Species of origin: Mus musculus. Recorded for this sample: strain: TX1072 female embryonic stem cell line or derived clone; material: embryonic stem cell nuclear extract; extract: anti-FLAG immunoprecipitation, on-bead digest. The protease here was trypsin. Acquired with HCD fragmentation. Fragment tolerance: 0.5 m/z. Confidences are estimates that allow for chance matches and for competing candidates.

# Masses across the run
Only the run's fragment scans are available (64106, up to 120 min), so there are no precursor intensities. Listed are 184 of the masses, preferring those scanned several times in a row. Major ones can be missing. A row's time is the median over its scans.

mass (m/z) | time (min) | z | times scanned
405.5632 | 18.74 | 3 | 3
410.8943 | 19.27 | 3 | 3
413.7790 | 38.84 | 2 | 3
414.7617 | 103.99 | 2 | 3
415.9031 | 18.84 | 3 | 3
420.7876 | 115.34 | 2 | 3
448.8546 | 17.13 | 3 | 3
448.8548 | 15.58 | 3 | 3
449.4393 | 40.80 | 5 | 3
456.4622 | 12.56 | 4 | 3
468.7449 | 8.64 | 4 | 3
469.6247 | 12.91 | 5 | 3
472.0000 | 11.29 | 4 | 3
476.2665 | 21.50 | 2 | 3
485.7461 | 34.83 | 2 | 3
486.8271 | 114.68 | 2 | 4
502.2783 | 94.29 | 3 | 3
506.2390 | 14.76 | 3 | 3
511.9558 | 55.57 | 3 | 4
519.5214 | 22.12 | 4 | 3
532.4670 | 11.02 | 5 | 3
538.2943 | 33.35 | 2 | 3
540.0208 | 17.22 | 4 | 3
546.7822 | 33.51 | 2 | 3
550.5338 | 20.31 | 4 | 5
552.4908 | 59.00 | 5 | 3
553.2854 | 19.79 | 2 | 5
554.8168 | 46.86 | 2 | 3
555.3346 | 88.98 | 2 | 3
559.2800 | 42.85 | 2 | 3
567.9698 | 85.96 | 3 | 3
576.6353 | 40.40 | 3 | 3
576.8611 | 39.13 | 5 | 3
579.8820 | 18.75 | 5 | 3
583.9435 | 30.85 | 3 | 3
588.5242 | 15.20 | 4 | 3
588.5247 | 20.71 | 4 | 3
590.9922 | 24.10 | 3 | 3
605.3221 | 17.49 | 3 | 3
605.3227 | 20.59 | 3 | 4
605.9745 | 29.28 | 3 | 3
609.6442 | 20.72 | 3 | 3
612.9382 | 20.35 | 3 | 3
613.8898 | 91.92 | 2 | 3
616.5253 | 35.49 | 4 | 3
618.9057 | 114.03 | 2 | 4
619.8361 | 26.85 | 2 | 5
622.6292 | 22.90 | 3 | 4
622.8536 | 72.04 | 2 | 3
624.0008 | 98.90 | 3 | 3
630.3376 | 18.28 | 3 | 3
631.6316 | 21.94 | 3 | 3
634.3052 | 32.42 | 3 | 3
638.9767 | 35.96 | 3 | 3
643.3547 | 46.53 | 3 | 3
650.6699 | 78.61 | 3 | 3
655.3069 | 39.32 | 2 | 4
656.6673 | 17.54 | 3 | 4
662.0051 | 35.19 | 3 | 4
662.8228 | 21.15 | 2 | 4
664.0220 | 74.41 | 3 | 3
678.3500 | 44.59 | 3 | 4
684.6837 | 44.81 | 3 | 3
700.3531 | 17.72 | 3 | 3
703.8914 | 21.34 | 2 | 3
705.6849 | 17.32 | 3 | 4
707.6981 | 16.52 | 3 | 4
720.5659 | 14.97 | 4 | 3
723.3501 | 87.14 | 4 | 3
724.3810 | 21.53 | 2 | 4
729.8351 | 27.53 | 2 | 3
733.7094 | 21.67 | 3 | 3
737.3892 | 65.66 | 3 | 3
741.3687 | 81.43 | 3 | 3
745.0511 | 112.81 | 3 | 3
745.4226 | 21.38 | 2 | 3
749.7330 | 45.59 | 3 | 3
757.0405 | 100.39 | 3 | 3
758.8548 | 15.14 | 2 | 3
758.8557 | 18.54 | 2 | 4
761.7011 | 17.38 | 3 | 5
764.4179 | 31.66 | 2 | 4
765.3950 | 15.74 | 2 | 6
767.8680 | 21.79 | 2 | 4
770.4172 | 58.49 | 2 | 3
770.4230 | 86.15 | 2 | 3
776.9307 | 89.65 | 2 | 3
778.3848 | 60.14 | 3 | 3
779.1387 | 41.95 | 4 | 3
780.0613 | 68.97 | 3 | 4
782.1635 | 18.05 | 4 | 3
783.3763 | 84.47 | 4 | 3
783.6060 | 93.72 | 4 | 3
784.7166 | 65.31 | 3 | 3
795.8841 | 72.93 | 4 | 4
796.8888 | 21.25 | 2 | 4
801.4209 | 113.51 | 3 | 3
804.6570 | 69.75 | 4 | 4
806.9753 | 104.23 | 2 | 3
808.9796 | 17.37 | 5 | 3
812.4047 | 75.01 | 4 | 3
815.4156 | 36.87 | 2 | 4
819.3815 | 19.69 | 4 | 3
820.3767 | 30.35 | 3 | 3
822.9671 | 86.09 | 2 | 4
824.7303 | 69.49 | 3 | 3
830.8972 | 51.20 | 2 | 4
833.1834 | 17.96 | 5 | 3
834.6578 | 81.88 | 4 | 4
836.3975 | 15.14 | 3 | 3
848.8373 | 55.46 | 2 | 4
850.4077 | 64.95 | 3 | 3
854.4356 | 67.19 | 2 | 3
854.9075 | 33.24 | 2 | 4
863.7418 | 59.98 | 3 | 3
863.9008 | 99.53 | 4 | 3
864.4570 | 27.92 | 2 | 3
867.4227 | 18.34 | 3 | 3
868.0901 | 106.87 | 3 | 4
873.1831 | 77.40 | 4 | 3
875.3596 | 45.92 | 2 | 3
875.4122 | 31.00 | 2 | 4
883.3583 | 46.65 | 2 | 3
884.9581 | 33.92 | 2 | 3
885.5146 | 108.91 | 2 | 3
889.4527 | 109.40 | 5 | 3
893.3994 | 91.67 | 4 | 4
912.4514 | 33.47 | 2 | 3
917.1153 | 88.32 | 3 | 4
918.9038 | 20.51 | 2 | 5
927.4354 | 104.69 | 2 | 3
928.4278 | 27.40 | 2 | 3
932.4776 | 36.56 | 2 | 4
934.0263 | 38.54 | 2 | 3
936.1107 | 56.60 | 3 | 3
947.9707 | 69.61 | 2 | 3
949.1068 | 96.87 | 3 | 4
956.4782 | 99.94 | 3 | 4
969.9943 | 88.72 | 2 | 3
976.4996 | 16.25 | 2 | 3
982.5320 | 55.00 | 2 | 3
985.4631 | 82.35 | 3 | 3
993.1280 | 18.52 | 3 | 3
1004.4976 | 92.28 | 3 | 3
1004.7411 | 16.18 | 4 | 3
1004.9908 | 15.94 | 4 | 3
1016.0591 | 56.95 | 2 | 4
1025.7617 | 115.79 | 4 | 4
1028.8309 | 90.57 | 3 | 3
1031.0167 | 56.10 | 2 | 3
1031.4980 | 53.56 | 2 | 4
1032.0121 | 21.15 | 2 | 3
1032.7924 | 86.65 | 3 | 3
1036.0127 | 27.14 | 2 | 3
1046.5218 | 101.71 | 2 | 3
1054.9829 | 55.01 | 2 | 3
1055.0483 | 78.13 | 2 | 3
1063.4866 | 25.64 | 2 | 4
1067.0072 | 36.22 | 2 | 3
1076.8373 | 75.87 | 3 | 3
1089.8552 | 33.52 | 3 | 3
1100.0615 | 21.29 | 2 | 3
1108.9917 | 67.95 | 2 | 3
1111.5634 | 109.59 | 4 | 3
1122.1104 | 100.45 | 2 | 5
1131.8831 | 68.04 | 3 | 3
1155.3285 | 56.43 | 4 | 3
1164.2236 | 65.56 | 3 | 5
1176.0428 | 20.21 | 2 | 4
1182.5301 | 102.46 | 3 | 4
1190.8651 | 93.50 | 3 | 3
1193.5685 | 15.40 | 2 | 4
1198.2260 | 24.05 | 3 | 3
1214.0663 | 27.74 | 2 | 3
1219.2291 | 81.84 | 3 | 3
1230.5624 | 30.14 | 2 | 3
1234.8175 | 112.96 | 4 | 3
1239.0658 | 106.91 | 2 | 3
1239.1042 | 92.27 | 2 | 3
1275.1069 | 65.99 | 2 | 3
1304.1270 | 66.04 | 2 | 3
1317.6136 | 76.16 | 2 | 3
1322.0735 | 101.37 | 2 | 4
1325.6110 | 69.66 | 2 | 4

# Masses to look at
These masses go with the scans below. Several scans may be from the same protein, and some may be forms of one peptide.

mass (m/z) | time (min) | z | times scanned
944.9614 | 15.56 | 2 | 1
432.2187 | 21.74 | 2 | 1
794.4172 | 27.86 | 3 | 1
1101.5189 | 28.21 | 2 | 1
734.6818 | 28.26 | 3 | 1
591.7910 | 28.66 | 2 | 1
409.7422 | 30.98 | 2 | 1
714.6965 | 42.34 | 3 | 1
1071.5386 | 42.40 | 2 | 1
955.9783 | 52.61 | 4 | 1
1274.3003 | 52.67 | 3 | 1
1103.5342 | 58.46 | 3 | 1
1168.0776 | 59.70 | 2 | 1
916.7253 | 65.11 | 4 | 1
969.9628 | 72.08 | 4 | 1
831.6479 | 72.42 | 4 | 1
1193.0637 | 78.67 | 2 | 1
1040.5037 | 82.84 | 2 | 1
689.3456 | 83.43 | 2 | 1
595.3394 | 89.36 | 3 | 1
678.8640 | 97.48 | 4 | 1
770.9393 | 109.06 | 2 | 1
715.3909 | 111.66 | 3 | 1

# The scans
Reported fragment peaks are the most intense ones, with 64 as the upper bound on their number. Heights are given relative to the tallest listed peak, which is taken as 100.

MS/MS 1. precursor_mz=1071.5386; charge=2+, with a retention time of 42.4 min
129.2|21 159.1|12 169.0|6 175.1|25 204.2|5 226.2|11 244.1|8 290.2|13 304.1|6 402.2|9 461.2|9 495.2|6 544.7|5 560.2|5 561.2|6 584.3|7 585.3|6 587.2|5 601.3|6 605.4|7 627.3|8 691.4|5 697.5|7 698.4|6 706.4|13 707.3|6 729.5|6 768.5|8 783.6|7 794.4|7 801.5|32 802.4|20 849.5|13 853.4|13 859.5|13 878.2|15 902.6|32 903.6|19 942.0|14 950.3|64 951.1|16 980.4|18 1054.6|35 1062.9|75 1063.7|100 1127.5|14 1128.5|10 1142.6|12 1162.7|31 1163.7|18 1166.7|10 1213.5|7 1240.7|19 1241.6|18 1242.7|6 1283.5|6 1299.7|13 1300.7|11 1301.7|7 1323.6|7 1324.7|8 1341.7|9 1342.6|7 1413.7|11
Top candidate: KDGWNQNHFITPVSTLER
Estimated probability: 99%
Other possibilities: none
What each peak is:
  159.1 imm. W
  175.1 y1
  226.2 b2-18
  244.1 b2
  304.1 y2
  584.3 b5-17
  601.3 b5
  605.4 y5
  729.5 b6
  801.5 y7
  802.4 y7 M+1
  902.6 y8
  903.6 y8 M+1
  950.3 y16^2
  980.4 b8
  1062.9 p-18^2
  1127.5 b9
  1128.5 b9 M+1
  1162.7 y10
  1163.7 y10 M+1
  1240.7 b10
  1241.6 b10 M+1
  1299.7 y11
  1300.7 y11 M+1
  1323.6 b11-18
  1324.7 b11-17
  1341.7 b11
  1342.6 b11 M+1
  1413.7 y12

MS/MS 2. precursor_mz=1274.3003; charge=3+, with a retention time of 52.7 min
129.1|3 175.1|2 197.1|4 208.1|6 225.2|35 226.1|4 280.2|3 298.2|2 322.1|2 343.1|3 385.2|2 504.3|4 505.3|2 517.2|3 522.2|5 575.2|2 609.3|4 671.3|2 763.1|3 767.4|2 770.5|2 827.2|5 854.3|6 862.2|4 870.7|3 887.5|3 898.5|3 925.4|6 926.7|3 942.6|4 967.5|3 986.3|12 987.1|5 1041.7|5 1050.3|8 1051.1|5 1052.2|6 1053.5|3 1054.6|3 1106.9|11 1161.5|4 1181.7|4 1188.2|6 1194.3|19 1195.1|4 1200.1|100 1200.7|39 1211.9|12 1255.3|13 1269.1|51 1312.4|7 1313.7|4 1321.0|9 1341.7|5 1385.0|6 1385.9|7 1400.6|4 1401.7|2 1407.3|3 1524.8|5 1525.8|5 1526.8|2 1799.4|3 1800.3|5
Top candidate: SHPSLSTTNQQMSPIIQSGSSKPSPIYISSYSSPAR
Estimated probability: 99%
Other possibilities: none
What each peak is:
  175.1 y1
  197.1 a2
  225.2 b2
  322.1 b3
  343.1 y3
  504.3 b5-18
  517.2 y5
  522.2 b5
  609.3 b6
  767.4 y7
  854.3 y8
  925.4 b9
  942.6 y18^2
  967.5 y9
  986.3 y19^2
  1053.5 b10
  1106.9 y21^2
  1200.1 y34^3
  1211.9 y23^2
  1255.3 y24^2
  1321.0 y25^2
  1524.8 y14
  1525.8 y14 M+1

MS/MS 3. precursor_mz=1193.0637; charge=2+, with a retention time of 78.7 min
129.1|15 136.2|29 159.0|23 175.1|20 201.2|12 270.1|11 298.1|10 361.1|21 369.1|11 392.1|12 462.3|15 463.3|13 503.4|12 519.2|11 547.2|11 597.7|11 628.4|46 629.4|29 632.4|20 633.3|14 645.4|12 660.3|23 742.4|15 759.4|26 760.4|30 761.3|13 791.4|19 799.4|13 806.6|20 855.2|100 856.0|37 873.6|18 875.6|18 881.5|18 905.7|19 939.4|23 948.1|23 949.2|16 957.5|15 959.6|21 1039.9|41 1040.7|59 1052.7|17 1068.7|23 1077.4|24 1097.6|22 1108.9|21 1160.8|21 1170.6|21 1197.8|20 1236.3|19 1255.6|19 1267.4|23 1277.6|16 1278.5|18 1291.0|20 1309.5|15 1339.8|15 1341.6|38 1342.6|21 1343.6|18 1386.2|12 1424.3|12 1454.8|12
Top candidate: unassigned

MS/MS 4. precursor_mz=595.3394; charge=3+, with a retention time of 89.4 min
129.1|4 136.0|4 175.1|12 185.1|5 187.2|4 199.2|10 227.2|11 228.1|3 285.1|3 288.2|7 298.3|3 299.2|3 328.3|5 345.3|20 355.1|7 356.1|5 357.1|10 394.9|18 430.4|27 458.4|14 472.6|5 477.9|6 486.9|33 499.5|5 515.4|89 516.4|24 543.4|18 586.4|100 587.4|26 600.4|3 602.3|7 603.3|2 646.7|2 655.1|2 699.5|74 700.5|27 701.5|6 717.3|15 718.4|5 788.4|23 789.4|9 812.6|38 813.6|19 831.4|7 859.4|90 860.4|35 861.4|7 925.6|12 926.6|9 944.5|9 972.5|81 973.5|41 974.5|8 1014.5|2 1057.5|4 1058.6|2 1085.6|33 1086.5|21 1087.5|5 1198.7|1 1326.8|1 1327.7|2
Top candidate: SRTAADDAALLLAGLGLR
Estimated probability: 99%
Other possibilities: none
What each peak is:
  175.1 y1
  227.2 b2-17
  288.2 y2
  345.3 y3 or b3
  394.9 b8^2
  430.4 b9^2
  458.4 y4
  477.9 b10-18^2
  486.9 b10^2
  515.4 y5
  516.4 y5 M+1
  543.4 b11^2
  586.4 y6
  587.4 y6 M+1
  602.3 b6
  603.3 b6 M+1
  699.5 y7
  700.5 y7 M+1
  717.3 b7
  718.4 b7 M+1
  788.4 b8
  789.4 b8 M+1
  812.6 y8
  813.6 y8 M+1
  859.4 b9
  860.4 b9 M+1
  925.6 y9
  926.6 y9 M+1
  944.5 a10
  972.5 b10
  973.5 b10 M+1
  1085.6 b11
  1086.5 b11 M+1
  1198.7 b12
  1326.8 b14
  1327.7 b14 M+1

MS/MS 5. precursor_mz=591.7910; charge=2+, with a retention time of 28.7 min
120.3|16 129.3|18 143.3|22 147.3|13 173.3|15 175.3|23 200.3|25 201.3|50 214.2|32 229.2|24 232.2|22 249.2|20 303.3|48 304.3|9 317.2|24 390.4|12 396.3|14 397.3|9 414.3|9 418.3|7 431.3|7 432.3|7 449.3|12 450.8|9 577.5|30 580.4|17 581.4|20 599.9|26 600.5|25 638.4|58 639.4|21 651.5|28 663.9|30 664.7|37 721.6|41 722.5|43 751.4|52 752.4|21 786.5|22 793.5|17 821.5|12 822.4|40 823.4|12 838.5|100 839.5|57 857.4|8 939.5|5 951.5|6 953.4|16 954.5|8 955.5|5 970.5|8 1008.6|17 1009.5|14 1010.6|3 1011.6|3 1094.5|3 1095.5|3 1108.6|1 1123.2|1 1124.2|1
Top candidate: SSGISLGYDQR
Estimated probability: 99%
Other possibilities: none
What each peak is:
  147.3 a2
  175.3 y1 or b2
  214.2 b3-18
  232.2 b3
  303.3 y2
  317.2 a4
  414.3 b5-18
  418.3 y3
  581.4 y4
  638.4 y5
  639.4 y5 M+1
  751.4 y6
  752.4 y6 M+1
  821.5 y7-17
  838.5 y7
  839.5 y7 M+1
  951.5 y8
  1008.6 b10 or y9

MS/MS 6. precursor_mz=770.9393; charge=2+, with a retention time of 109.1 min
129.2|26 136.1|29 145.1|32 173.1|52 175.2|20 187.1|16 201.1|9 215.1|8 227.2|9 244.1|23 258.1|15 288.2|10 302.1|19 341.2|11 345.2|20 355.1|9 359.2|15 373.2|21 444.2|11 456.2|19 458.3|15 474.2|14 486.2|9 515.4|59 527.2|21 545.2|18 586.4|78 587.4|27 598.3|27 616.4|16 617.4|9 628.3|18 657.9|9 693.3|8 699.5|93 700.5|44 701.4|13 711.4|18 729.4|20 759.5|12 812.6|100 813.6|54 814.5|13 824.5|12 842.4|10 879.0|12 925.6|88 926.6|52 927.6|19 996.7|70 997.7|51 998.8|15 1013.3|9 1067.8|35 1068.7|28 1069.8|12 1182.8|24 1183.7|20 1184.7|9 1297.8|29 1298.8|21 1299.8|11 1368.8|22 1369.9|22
Relative to scan 4, the neutral mass is about 243.13 Da lighter. Shared peaks include that scan's y1, y2, y4, y5, y6, y7, y8 and y9. Moved by the same mass: scan 4's b6 to 359.2 (b4 here), b7 to 474.2 (b5 here), b8 to 545.2 (b6 here), b10 to 729.4 (b8 here), b11 to 842.4 (b9 here).
Top candidate: TAADDAALLLAGLGLR
Estimated probability: 99%
Other possibilities: none
What each peak is:
  145.1 a2
  173.1 b2
  175.2 y1
  244.1 b3
  288.2 y2
  341.2 b4-18
  345.2 y3
  359.2 b4
  456.2 b5-18
  458.3 y4
  474.2 b5
  515.4 y5
  527.2 b6-18
  545.2 b6
  586.4 y6
  587.4 y6 M+1
  598.3 b7-18
  699.5 y7
  700.5 y7 M+1
  711.4 b8-18
  729.4 b8
  812.6 y8
  813.6 y8 M+1
  824.5 b9-18
  842.4 b9
  925.6 y9
  926.6 y9 M+1
  996.7 y10
  997.7 y10 M+1
  1067.8 y11
  1068.7 y11 M+1
  1182.8 y12
  1183.7 y12 M+1
  1297.8 y13
  1298.8 y13 M+1
  1368.8 y14
  1369.9 y14 M+1

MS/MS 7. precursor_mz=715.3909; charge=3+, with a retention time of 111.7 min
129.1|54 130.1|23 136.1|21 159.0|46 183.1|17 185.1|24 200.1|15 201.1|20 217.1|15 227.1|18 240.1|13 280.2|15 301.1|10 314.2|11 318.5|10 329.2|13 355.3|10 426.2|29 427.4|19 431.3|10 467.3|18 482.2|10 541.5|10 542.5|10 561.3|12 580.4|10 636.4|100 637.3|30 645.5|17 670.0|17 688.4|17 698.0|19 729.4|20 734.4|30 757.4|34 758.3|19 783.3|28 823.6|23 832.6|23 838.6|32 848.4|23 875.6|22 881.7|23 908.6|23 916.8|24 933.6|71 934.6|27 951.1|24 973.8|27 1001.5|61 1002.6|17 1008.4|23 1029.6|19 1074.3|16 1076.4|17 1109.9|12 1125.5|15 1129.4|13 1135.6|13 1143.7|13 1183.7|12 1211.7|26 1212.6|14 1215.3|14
Top candidate: SPEPAQFPFPLPSLPLPPGR
Estimated probability: 99%
Other possibilities: none
What each peak is:
  185.1 b2
  314.2 b3
  329.2 y3
  426.2 y4
  482.2 b5
  636.4 y6
  637.3 y6 M+1
  729.4 a7
  757.4 b7
  758.3 b7 M+1
  908.6 b17^2
  933.6 y9
  934.6 y9 M+1
  1001.5 b9
  1002.6 b9 M+1
  1143.7 y11
  1211.7 b11
  1212.6 b11 M+1

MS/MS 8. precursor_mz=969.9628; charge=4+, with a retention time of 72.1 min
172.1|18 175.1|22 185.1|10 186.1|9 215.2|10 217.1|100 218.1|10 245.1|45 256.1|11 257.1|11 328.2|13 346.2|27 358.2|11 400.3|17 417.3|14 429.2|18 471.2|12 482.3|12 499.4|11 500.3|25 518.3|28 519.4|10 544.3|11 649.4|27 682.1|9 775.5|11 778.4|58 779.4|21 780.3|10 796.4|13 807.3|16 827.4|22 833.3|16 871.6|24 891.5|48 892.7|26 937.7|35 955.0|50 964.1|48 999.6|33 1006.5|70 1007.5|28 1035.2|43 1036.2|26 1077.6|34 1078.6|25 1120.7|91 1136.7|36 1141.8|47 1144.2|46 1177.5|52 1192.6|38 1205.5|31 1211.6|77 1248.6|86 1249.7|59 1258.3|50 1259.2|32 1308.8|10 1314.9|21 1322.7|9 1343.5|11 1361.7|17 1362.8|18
Top candidate: MLTTAGQAAVGSGDAHGDRSVFADAQLGNADIEMTLER selected as M+1
Estimated probability: 70%
Other possibilities: MLTTAGQAAVGSGDAHGDRSVFADAQLGN(+0.98)ADIEMTLER - 10%
A deamidated peptide is hard to tell from a heavier isotope of the unmodified one.
What each peak is, assuming the first:
  175.1 y1
  217.1 a2
  245.1 b2
  328.2 b3-18
  346.2 b3
  400.3 y3-17
  417.3 y3
  429.2 b4-18
  500.3 b5-18 or y4-18
  518.3 y4 or b5
  649.4 y5
  778.4 y6
  779.4 y6 M+1
  827.4 b9-18
  891.5 y7
  892.7 y7 M+1
  1006.5 y8
  1007.5 y8 M+1
  1035.2 y30^3
  1077.6 y9
  1078.6 y9 M+1
  1120.7 y33^3 or b34^3
  1144.2 y34^3
  1177.5 y35^3
  1211.6 y36^3
  1248.6 y11
  1249.7 y11 M+1
  1258.3 b26^2
  1308.8 y24^2
  1314.9 b27^2
  1343.5 b28^2
  1361.7 y12
  1362.8 y12 M+1

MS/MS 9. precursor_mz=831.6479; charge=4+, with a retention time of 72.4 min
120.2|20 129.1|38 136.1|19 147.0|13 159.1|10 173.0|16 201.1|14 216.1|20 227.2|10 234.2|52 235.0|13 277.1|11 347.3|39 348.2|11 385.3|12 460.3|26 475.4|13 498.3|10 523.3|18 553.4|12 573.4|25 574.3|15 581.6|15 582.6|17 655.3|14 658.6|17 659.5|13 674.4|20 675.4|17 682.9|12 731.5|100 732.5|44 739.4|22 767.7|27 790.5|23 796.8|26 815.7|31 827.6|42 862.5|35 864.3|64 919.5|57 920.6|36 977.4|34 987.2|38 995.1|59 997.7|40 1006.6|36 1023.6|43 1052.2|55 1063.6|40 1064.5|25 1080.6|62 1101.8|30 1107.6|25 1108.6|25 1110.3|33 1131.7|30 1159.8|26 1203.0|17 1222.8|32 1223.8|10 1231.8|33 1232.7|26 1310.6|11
Top candidate: KESESCD(-18.01)CLQGFQLTHSLGGGTGSGMGTLLISK
Estimated probability: 25%
Other possibilities: KESES(-18.01)CDCLQGFQLTHSLGGGTGSGMGTLLISK - 20%; KESE(-18.01)SCDCLQGFQLTHSLGGGTGSGMGTLLISK - 15%; KES(-18.01)ESCDCLQGFQLTHSLGGGTGSGMGTLLISK - 15%
Localization is not certain.
What each peak is, assuming the first:
  120.2 imm. F
  129.1 y1-18
  147.0 y1
  216.1 y2-18
  234.2 y2
  347.3 y3
  460.3 y4
  553.4 b10^2
  573.4 y5
  655.3 b12^2
  674.4 y6
  682.9 b19^3
  731.5 y7
  732.5 y7 M+1
  827.6 p-18^4
  862.5 y8
  864.3 b8
  919.5 y9
  920.6 y9 M+1
  977.4 b9
  995.1 b18^2
  1006.6 y10
  1023.6 b19^2
  1052.2 b20^2
  1063.6 y11
  1064.5 y11 M+1
  1080.6 b21^2
  1110.3 y23^2
  1159.8 b23^2
  1203.0 b24^2
  1231.8 b25^2

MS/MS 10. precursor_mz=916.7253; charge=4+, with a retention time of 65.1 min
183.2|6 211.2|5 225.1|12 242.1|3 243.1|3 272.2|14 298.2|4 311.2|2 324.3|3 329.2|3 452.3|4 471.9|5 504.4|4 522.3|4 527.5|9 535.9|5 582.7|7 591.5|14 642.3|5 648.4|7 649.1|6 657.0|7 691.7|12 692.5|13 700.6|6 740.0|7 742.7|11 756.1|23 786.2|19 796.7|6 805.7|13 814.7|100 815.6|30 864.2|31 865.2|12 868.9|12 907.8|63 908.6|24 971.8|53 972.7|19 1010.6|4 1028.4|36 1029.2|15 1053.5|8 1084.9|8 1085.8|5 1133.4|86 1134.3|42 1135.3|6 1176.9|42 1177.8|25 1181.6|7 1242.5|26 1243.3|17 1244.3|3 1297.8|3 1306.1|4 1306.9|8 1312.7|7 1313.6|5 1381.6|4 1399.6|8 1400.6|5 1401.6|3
Top candidate: SHPSLSTTNQQMSPIIQSVGSTSSSPALLGIREPR
Estimated probability: 99%
Other possibilities: none
What each peak is:
  225.1 b2
  272.2 y2
  504.4 b5-18
  522.3 b5
  527.5 b10^2
  591.5 b11^2
  657.0 b12^2
  700.6 b13^2
  742.7 y14^2
  756.1 y22^3
  786.2 y15^2
  805.7 b15^2
  814.7 y16^2
  864.2 y17^2
  907.8 y18^2
  971.8 y19^2
  1028.4 y20^2
  1053.5 b10
  1084.9 y21^2
  1133.4 y22^2
  1176.9 y23^2
  1181.6 b11
  1242.5 y24^2
  1306.1 y25^2
  1312.7 b12
  1313.6 b12 M+1
  1381.6 b13-18
  1399.6 b13
  1400.6 b13 M+1

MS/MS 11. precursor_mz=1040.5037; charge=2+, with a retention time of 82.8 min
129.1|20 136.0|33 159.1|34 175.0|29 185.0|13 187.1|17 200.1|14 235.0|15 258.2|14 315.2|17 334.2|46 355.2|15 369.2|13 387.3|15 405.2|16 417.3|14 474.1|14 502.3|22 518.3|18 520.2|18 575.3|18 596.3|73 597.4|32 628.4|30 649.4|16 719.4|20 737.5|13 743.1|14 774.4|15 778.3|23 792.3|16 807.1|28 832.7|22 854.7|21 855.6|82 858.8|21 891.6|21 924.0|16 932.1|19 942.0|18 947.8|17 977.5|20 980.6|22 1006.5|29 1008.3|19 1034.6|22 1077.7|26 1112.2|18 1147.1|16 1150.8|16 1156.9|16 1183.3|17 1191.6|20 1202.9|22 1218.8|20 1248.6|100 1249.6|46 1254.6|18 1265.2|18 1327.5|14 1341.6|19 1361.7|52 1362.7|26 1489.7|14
Top candidate: SVFADAQLGNADIEMTLER
Estimated probability: 99%
Other possibilities: none
What each peak is:
  159.1 a2
  175.0 y1
  187.1 b2
  334.2 b3
  387.3 b4-18
  405.2 b4
  417.3 y3
  502.3 b5-18
  518.3 y4
  520.2 b5
  596.3 y10^2
  649.4 y5
  719.4 b7
  778.3 y6
  832.7 b8
  891.6 y7
  947.8 y17^2
  1006.5 y8
  1077.7 y9
  1191.6 y10
  1248.6 y11
  1249.6 y11 M+1
  1361.7 y12
  1362.7 y12 M+1
  1489.7 y13

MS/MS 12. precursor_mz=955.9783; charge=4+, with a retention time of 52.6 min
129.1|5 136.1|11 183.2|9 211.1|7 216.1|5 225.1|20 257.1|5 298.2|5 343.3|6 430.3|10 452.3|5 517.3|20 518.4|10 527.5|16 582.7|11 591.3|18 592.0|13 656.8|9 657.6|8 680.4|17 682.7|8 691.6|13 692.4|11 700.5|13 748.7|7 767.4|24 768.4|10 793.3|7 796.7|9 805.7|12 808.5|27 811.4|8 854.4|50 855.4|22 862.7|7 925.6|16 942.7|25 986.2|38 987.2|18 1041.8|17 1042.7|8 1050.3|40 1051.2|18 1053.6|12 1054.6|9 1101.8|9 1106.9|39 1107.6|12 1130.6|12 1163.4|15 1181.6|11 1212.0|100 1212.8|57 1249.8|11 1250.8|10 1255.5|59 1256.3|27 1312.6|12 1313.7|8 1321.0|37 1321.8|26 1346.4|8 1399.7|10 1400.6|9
Same neutral mass as scan 2, in a different charge state and at about the same time. The peaks in common include that scan's y7, y8, y18^2, y19^2, y21^2, y23^2, y24^2 and y25^2.
Top candidate: SHPSLSTTNQQMSPIIQSGSSKPSPIYISSYSSPAR
Estimated probability: 99%
Other possibilities: none
What each peak is:
  136.1 imm. Y
  216.1 y4^2
  225.1 b2
  343.3 y3
  430.3 y4
  517.3 y5
  518.4 y5 M+1
  527.5 b10^2
  591.3 b6-18 or b11^2
  656.8 b12^2
  680.4 y6
  700.5 b13^2 or y20^3
  748.7 b14^2
  767.4 y7
  768.4 y7 M+1
  793.3 b8-18
  805.7 b15^2
  808.5 y23^3
  811.4 b8
  854.4 y8
  855.4 y8 M+1
  925.6 b9
  942.7 y18^2
  986.2 y19^2
  1041.8 b20^2
  1050.3 y20^2
  1053.6 b10
  1054.6 b10 M+1
  1106.9 y21^2
  1130.6 y10
  1163.4 y22^2
  1181.6 b11
  1212.0 y23^2
  1255.5 y24^2
  1312.6 b12
  1313.7 b12 M+1
  1321.0 y25^2
  1346.4 b26^2
  1399.7 b13
  1400.6 b13 M+1

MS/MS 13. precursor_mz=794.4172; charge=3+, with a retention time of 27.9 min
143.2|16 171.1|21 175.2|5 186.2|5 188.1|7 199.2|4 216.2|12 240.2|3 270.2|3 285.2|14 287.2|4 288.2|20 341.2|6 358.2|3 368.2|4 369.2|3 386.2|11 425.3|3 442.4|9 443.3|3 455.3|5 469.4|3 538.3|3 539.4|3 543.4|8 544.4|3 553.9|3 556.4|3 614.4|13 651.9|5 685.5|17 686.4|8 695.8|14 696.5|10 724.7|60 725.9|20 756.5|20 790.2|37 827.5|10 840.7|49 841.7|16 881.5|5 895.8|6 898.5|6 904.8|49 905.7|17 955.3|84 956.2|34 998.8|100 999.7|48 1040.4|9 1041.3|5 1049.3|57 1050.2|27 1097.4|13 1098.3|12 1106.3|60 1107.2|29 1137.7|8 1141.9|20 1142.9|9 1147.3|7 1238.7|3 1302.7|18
Top candidate: VANTSTQTMGPRPAAAAAAATPAVR
Estimated probability: 99%
Other possibilities: none
What each peak is:
  143.2 a2
  171.1 b2
  175.2 y1
  285.2 b3
  368.2 b4-18
  386.2 b4
  425.3 y4-17
  442.4 y4
  443.3 y4 M+1
  455.3 b5-18
  543.4 y5
  544.4 y5 M+1
  556.4 b6-18
  614.4 y6
  685.5 y7
  686.4 y7 M+1
  695.8 y15^2
  724.7 y16^2
  756.5 y8
  790.2 y17^2
  827.5 y9
  840.7 y18^2
  881.5 y10-17
  898.5 y10
  904.8 y19^2
  955.3 y20^2
  998.8 y21^2
  1049.3 y22^2
  1106.3 y23^2
  1137.7 y13
  1141.9 y24^2

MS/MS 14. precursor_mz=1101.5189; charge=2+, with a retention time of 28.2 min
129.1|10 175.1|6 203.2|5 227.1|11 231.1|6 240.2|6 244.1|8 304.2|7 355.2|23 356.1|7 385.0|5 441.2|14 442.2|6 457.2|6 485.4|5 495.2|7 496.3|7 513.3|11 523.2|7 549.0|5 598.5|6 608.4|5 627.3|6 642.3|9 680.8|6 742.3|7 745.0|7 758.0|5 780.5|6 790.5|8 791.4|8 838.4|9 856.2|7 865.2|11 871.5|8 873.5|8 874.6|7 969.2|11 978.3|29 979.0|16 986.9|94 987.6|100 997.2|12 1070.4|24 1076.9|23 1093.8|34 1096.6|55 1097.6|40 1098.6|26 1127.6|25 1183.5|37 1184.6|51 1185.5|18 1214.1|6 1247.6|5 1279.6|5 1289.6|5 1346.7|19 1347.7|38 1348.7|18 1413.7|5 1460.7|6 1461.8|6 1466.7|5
Top candidate: TEPEQGTLYSPEQTSLHER
Estimated probability: 99%
Other possibilities: none
What each peak is:
  175.1 y1
  203.2 a2
  231.1 b2
  304.2 y2
  441.2 y3
  442.2 y3 M+1
  457.2 b4
  549.0 y9^2
  642.3 b6
  742.3 y6
  838.4 b8-18
  873.5 y15^2
  986.9 y17^2
  1096.6 y9
  1097.6 y9 M+1
  1183.5 y10
  1346.7 y11
  1460.7 b13
  1461.8 b13 M+1

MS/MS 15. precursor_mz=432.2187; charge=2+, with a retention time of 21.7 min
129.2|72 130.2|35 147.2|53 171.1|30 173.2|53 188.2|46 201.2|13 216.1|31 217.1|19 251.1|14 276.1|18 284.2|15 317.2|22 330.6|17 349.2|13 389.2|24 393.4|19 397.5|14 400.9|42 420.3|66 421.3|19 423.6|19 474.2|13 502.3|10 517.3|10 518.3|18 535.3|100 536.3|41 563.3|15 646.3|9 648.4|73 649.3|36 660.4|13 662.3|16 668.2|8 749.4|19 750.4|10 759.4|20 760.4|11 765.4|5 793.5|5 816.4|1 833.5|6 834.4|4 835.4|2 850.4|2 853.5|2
Top candidate: NTLDCGLK
Estimated probability: 99%
Other possibilities: none
What each peak is:
  129.2 y1-18
  147.2 y1
  188.2 a2
  216.1 b2
  317.2 y3
  420.3 y4
  421.3 y4 M+1
  423.6 p-18^2
  517.3 y5-18
  518.3 y5-17
  535.3 y5
  536.3 y5 M+1
  648.4 y6
  649.3 y6 M+1
  749.4 y7
  750.4 y7 M+1

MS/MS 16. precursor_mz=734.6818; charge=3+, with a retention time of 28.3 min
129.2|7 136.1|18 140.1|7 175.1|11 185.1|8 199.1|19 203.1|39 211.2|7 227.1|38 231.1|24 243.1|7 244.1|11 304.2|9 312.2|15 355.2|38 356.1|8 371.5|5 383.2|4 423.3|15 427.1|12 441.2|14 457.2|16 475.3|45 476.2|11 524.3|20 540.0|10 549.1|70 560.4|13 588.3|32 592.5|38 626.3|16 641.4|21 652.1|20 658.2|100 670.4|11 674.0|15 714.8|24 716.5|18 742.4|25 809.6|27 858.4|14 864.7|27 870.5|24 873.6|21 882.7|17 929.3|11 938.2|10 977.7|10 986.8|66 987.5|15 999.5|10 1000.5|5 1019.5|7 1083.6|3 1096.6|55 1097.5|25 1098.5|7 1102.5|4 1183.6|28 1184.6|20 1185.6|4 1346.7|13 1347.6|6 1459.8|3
Same neutral mass as scan 14, at another charge and at about the same time. The peaks in common include that scan's y3, y6, y9, y9^2, y10, y11, y15^2 and y17^2.
Top candidate: TEPEQGTLYSPEQTSLHER
Estimated probability: 99%
Other possibilities: none
What each peak is:
  136.1 imm. Y
  175.1 y1
  203.1 a2
  231.1 b2
  304.2 y2
  423.3 y3-18
  441.2 y3
  457.2 b4
  540.0 y9-18^2 or y14^3
  549.1 y9^2
  592.5 y10^2
  641.4 y5
  658.2 y17^3 or b12-18^2
  674.0 y11^2
  742.4 y6
  809.6 y14^2
  870.5 y7
  873.6 y15^2
  938.2 y16^2
  977.7 y17-18^2
  986.8 y17^2
  999.5 y8
  1000.5 y8 M+1
  1019.5 b9
  1096.6 y9
  1097.5 y9 M+1
  1183.6 y10
  1184.6 y10 M+1
  1346.7 y11
  1347.6 y11 M+1
  1459.8 y12

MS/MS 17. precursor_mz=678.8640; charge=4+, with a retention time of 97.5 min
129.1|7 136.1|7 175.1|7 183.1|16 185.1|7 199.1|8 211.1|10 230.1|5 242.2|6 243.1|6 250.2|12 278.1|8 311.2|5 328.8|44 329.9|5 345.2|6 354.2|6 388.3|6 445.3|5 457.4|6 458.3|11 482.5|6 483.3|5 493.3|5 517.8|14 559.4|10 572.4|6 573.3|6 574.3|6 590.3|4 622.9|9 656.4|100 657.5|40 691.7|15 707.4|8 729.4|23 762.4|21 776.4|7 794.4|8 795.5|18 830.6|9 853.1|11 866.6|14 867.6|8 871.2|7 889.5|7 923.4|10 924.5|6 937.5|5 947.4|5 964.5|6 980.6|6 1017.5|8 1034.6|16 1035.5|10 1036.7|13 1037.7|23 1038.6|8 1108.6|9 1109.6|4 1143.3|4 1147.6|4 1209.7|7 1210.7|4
Top candidate: NYTQEASLGALQNLTAGGGPIPTLVAR
Estimated probability: 99%
Other possibilities: none
What each peak is:
  136.1 imm. Y
  175.1 y1
  250.2 a2
  278.1 b2
  328.8 y6^2
  345.2 y3
  458.3 y4
  559.4 y5
  656.4 y6
  657.5 y6 M+1
  707.4 b6
  776.4 b7-18
  794.4 b7
  830.6 y17-18^2
  866.6 y8
  867.6 y8 M+1
  889.5 b8-18
  947.4 b9-17
  964.5 b9
  980.6 y10
  1017.5 b10-18
  1037.7 y11
  1038.6 y11 M+1
  1108.6 y12
  1109.6 y12 M+1

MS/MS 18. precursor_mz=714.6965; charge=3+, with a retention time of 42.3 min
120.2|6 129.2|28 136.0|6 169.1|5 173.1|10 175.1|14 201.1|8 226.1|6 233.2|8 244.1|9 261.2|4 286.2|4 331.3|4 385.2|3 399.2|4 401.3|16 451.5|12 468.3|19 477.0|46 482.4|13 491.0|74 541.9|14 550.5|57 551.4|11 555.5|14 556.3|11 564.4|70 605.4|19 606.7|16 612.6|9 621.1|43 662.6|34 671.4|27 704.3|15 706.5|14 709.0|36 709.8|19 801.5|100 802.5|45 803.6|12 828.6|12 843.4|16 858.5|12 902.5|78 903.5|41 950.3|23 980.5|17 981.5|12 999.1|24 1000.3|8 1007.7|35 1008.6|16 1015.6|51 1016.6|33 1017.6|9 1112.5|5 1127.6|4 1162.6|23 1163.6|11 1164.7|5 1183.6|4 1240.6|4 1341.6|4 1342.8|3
Same neutral mass as scan 1, at another charge and at about the same time. Recurring here: that scan's b10, b11, y1, y5, y7, y8, y10 and y16^2.
Top candidate: KDGWNQNHFITPVSTLER
Estimated probability: 99%
Other possibilities: none
What each peak is:
  120.2 imm. F
  175.1 y1
  226.1 b2-18
  244.1 b2
  286.2 y2-18
  399.2 y3-18
  401.3 y7^2
  491.0 b8^2
  555.5 b9-18^2
  564.4 b9^2
  605.4 y5
  621.1 b10^2
  662.6 b11-18^2
  671.4 b11^2
  704.3 y6
  709.0 p-18^3
  801.5 y7
  802.5 y7 M+1
  828.6 y14^2
  843.4 b7
  902.5 y8
  903.5 y8 M+1
  950.3 y16^2
  980.5 b8
  981.5 b8 M+1
  1007.7 y17^2
  1015.6 y9
  1016.6 y9 M+1
  1127.6 b9
  1162.6 y10
  1163.6 y10 M+1
  1240.6 b10
  1341.6 b11
  1342.8 b11 M+1

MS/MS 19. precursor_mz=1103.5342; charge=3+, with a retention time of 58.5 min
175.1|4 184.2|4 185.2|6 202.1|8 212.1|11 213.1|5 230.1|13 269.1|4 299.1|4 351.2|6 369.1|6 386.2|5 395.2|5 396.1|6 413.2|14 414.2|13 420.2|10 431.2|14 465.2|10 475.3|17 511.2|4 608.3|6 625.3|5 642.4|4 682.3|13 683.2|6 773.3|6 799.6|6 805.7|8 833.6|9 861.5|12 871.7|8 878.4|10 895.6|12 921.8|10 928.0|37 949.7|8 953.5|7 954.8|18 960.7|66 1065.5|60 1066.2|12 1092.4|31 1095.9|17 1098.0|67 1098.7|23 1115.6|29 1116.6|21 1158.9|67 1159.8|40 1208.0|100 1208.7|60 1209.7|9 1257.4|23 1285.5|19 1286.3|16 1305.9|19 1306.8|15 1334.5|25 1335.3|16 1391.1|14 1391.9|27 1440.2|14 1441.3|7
Top candidate: QTSNPNGPVPQYQTTTRVGS(+79.97)PLTLTDAQTR
Estimated probability: 60%
Other possibilities: QTSNPNGPVPQYQTTTRVGSPLTLT(+79.97)DAQTR - 5%; QTSNPNGPVPQY(+79.97)QTTTRVGSPLTLTDAQTR - 5%; QTSNPNGPVPQYQTTTRVGSPLT(+79.97)LTDAQTR - 5%
Localization is not certain.
What each peak is, assuming the first:
  175.1 y1
  202.1 a2
  212.1 b2-18
  230.1 b2
  299.1 b3-18
  386.2 y3-18
  413.2 b4-18
  431.2 b4
  475.3 y4
  511.2 b5-17
  625.3 b6-17
  682.3 b7-17
  683.2 b7-17 M+1
  773.3 y20^3
  805.7 y21^3
  878.4 b9-17
  895.6 b9
  928.0 y25^3
  949.7 y17^2
  1115.6 y10
  1116.6 y10 M+1
  1158.9 y20^2 or y21-98^2
  1208.0 y21^2
  1257.4 y22^2
  1285.5 y24-98^2
  1305.9 y23^2
  1334.5 y24^2
  1391.1 y25^2 or y26-98^2

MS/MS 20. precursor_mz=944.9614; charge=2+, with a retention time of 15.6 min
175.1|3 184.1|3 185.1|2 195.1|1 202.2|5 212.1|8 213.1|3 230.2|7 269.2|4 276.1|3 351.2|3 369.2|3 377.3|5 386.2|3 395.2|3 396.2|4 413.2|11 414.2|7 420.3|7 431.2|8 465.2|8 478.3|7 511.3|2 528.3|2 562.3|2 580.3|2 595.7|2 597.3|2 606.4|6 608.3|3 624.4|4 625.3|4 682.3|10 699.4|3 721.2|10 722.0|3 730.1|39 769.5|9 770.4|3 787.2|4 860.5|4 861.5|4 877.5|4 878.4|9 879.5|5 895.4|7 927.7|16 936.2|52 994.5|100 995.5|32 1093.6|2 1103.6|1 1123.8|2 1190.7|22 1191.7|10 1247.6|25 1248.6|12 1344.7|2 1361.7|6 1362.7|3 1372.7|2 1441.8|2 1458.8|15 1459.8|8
Top candidate: QTSNPNGPVPQYQTTTR
Estimated probability: 99%
Other possibilities: none
What each peak is:
  175.1 y1
  202.2 a2
  212.1 b2-18
  230.2 b2
  276.1 y2
  377.3 y3
  413.2 b4-18
  431.2 b4
  478.3 y4
  511.3 b5-17
  528.3 b5
  606.4 y5
  682.3 b7-17
  699.4 b7
  730.1 y13^2
  769.5 y6
  770.4 y6 M+1
  877.5 b9-18
  878.4 b9-17
  895.4 b9
  936.2 p-18^2
  994.5 y8
  995.5 y8 M+1
  1093.6 y9
  1103.6 b11-17
  1190.7 y10
  1191.7 y10 M+1
  1247.6 y11
  1248.6 y11 M+1
  1344.7 y12-17
  1361.7 y12
  1362.7 y12 M+1
  1441.8 y13-17
  1458.8 y13
  1459.8 y13 M+1

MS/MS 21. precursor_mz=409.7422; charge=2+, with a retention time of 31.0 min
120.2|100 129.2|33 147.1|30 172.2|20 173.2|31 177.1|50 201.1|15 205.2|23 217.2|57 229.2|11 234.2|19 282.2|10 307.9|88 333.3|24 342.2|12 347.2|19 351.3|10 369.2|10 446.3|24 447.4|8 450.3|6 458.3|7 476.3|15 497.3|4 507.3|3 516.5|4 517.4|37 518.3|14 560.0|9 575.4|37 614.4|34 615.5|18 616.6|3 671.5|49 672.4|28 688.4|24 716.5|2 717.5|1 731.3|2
Top candidate: FGPALSVK
Estimated probability: 90%
Other possibilities: none
What each peak is:
  129.2 y1-18
  147.1 y1
  177.1 a2
  205.2 b2
  229.2 y2-17
  307.9 y6^2
  333.3 y3
  446.3 y4
  447.4 y4 M+1
  458.3 a5
  517.4 y5
  518.3 y5 M+1
  614.4 y6
  615.5 y6 M+1
  671.5 y7
  672.4 b7

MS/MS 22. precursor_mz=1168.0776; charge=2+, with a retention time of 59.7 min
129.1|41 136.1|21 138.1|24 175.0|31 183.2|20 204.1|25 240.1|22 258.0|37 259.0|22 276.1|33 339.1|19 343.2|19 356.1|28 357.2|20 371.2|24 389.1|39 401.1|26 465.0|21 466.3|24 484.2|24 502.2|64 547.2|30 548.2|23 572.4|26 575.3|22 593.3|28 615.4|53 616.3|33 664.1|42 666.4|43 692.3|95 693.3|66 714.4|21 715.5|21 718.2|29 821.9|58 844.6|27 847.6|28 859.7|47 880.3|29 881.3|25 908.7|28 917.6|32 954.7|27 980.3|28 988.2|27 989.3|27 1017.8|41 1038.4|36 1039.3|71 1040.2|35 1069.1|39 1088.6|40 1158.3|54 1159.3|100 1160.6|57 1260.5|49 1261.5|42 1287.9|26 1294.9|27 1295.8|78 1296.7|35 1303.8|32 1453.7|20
Top candidate: STSIIIMLTDGDANTGESRPEK
Estimated probability: 90%
Other possibilities: none
What each peak is:
  129.1 y1-18
  276.1 y2 or b3
  356.1 y3-17
  371.2 b4-18
  389.1 b4
  484.2 b5-18
  502.2 b5
  593.3 y11-18^2
  615.4 b6
  616.3 y5
  917.6 y17^2
  1088.6 y10
  1159.3 p-18^2
  1260.5 y12
  1261.5 y12 M+1

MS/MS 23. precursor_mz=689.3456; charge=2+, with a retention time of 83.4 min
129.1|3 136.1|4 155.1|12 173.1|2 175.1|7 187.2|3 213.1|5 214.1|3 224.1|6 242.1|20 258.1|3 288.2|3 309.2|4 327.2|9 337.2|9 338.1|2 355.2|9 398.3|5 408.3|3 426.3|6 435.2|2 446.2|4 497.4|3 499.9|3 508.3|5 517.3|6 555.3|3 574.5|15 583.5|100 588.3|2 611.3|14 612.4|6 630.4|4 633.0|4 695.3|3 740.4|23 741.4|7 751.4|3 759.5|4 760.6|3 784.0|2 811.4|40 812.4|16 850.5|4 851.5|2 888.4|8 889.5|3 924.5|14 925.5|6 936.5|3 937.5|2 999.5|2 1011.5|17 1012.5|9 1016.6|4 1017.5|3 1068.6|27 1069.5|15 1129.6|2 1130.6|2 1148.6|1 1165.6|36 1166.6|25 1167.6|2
Top candidate: (+42.01)-AVPGSLAECGYIR
Estimated probability: 99%
Other possibilities: none
What each peak is:
  136.1 imm. Y
  175.1 y1
  213.1 b2
  288.2 y2
  426.3 a5
  508.3 y4
  574.5 y11-18^2
  583.5 y11^2
  611.3 y5
  612.4 y5 M+1
  633.0 y12^2
  740.4 y6
  741.4 y6 M+1
  811.4 y7
  812.4 y7 M+1
  924.5 y8
  925.5 y8 M+1
  1011.5 y9
  1012.5 y9 M+1
  1068.6 y10
  1069.5 y10 M+1
  1148.6 y11-17
  1165.6 y11
  1166.6 y11 M+1

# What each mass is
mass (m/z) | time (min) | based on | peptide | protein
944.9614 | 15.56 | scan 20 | QTSNPNGPVPQYQTTTR | Pkp4
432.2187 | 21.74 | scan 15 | NTLDCGLK | Slc25a1
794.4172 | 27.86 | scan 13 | VANTSTQTMGPRPAAAAAAATPAVR | Pabpc1
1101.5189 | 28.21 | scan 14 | TEPEQGTLYSPEQTSLHER | a variant or close relative of Pkp4
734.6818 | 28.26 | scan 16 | TEPEQGTLYSPEQTSLHER | a variant or close relative of Pkp4
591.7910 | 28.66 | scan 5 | SSGISLGYDQR | Wtip
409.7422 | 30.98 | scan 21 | FGPALSVK | Pabpc1
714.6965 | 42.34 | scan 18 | KDGWNQNHFITPVSTLER | Pkp4
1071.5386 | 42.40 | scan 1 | KDGWNQNHFITPVSTLER | Pkp4
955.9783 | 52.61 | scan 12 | SHPSLSTTNQQMSPIIQSGSSKPSPIYISSYSSPAR | a variant or close relative of Pkp4
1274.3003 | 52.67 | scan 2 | SHPSLSTTNQQMSPIIQSGSSKPSPIYISSYSSPAR | a variant or close relative of Pkp4
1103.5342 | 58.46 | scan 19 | QTSNPNGPVPQYQTTTRVGS(+79.97)PLTLTDAQTR (uncertain) | Pkp4, if the peptide is right
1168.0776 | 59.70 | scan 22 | STSIIIMLTDGDANTGESRPEK | Itih3
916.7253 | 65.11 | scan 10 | SHPSLSTTNQQMSPIIQSVGSTSSSPALLGIREPR | Pkp4
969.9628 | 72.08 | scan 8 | MLTTAGQAAVGSGDAHGDRSVFADAQLGNADIEMTLER selected as M+1 (uncertain) | Pkp2, if the peptide is right
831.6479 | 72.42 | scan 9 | KESESCD(-18.01)CLQGFQLTHSLGGGTGSGMGTLLISK (only a guess) | Tubb2b (or a close relative), if the peptide is right
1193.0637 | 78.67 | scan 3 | no label | -
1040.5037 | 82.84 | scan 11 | SVFADAQLGNADIEMTLER | Pkp2
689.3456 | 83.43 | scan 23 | (+42.01)-AVPGSLAECGYIR | Pkp2
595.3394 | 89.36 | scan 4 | SRTAADDAALLLAGLGLR | Wtip
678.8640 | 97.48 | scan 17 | NYTQEASLGALQNLTAGGGPIPTLVAR | Pkp2
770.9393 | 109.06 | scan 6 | TAADDAALLLAGLGLR | Wtip
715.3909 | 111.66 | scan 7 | SPEPAQFPFPLPSLPLPPGR | Wtip

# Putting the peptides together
- Scans 1, 2, 10, 12, 14, 16, 18 and 20: 5 peptides of Plakophilin-4 (Pkp4, Q68FH0) or of its close relatives. Scan 19 may belong here too.
- Scans 4, 5, 6 and 7: 4 peptides of Wilms tumor protein 1-interacting protein (Wtip, Q7TQJ8). These scans cover residues 4-21, 86-96 and 140-159 of its 398 residues.
- Scans 11, 17 and 23: 3 peptides of Plakophilin-2 (Pkp2, Q9CQ73). These scans cover residues 2-14, 295-313 and 610-636 of its 795 residues. Scan 8 may belong here too.
- Scans 13 and 21: 2 peptides of Polyadenylate-binding protein 1 (Pabpc1, P29341). These scans cover residues 214-221 and 482-506 of its 636 residues.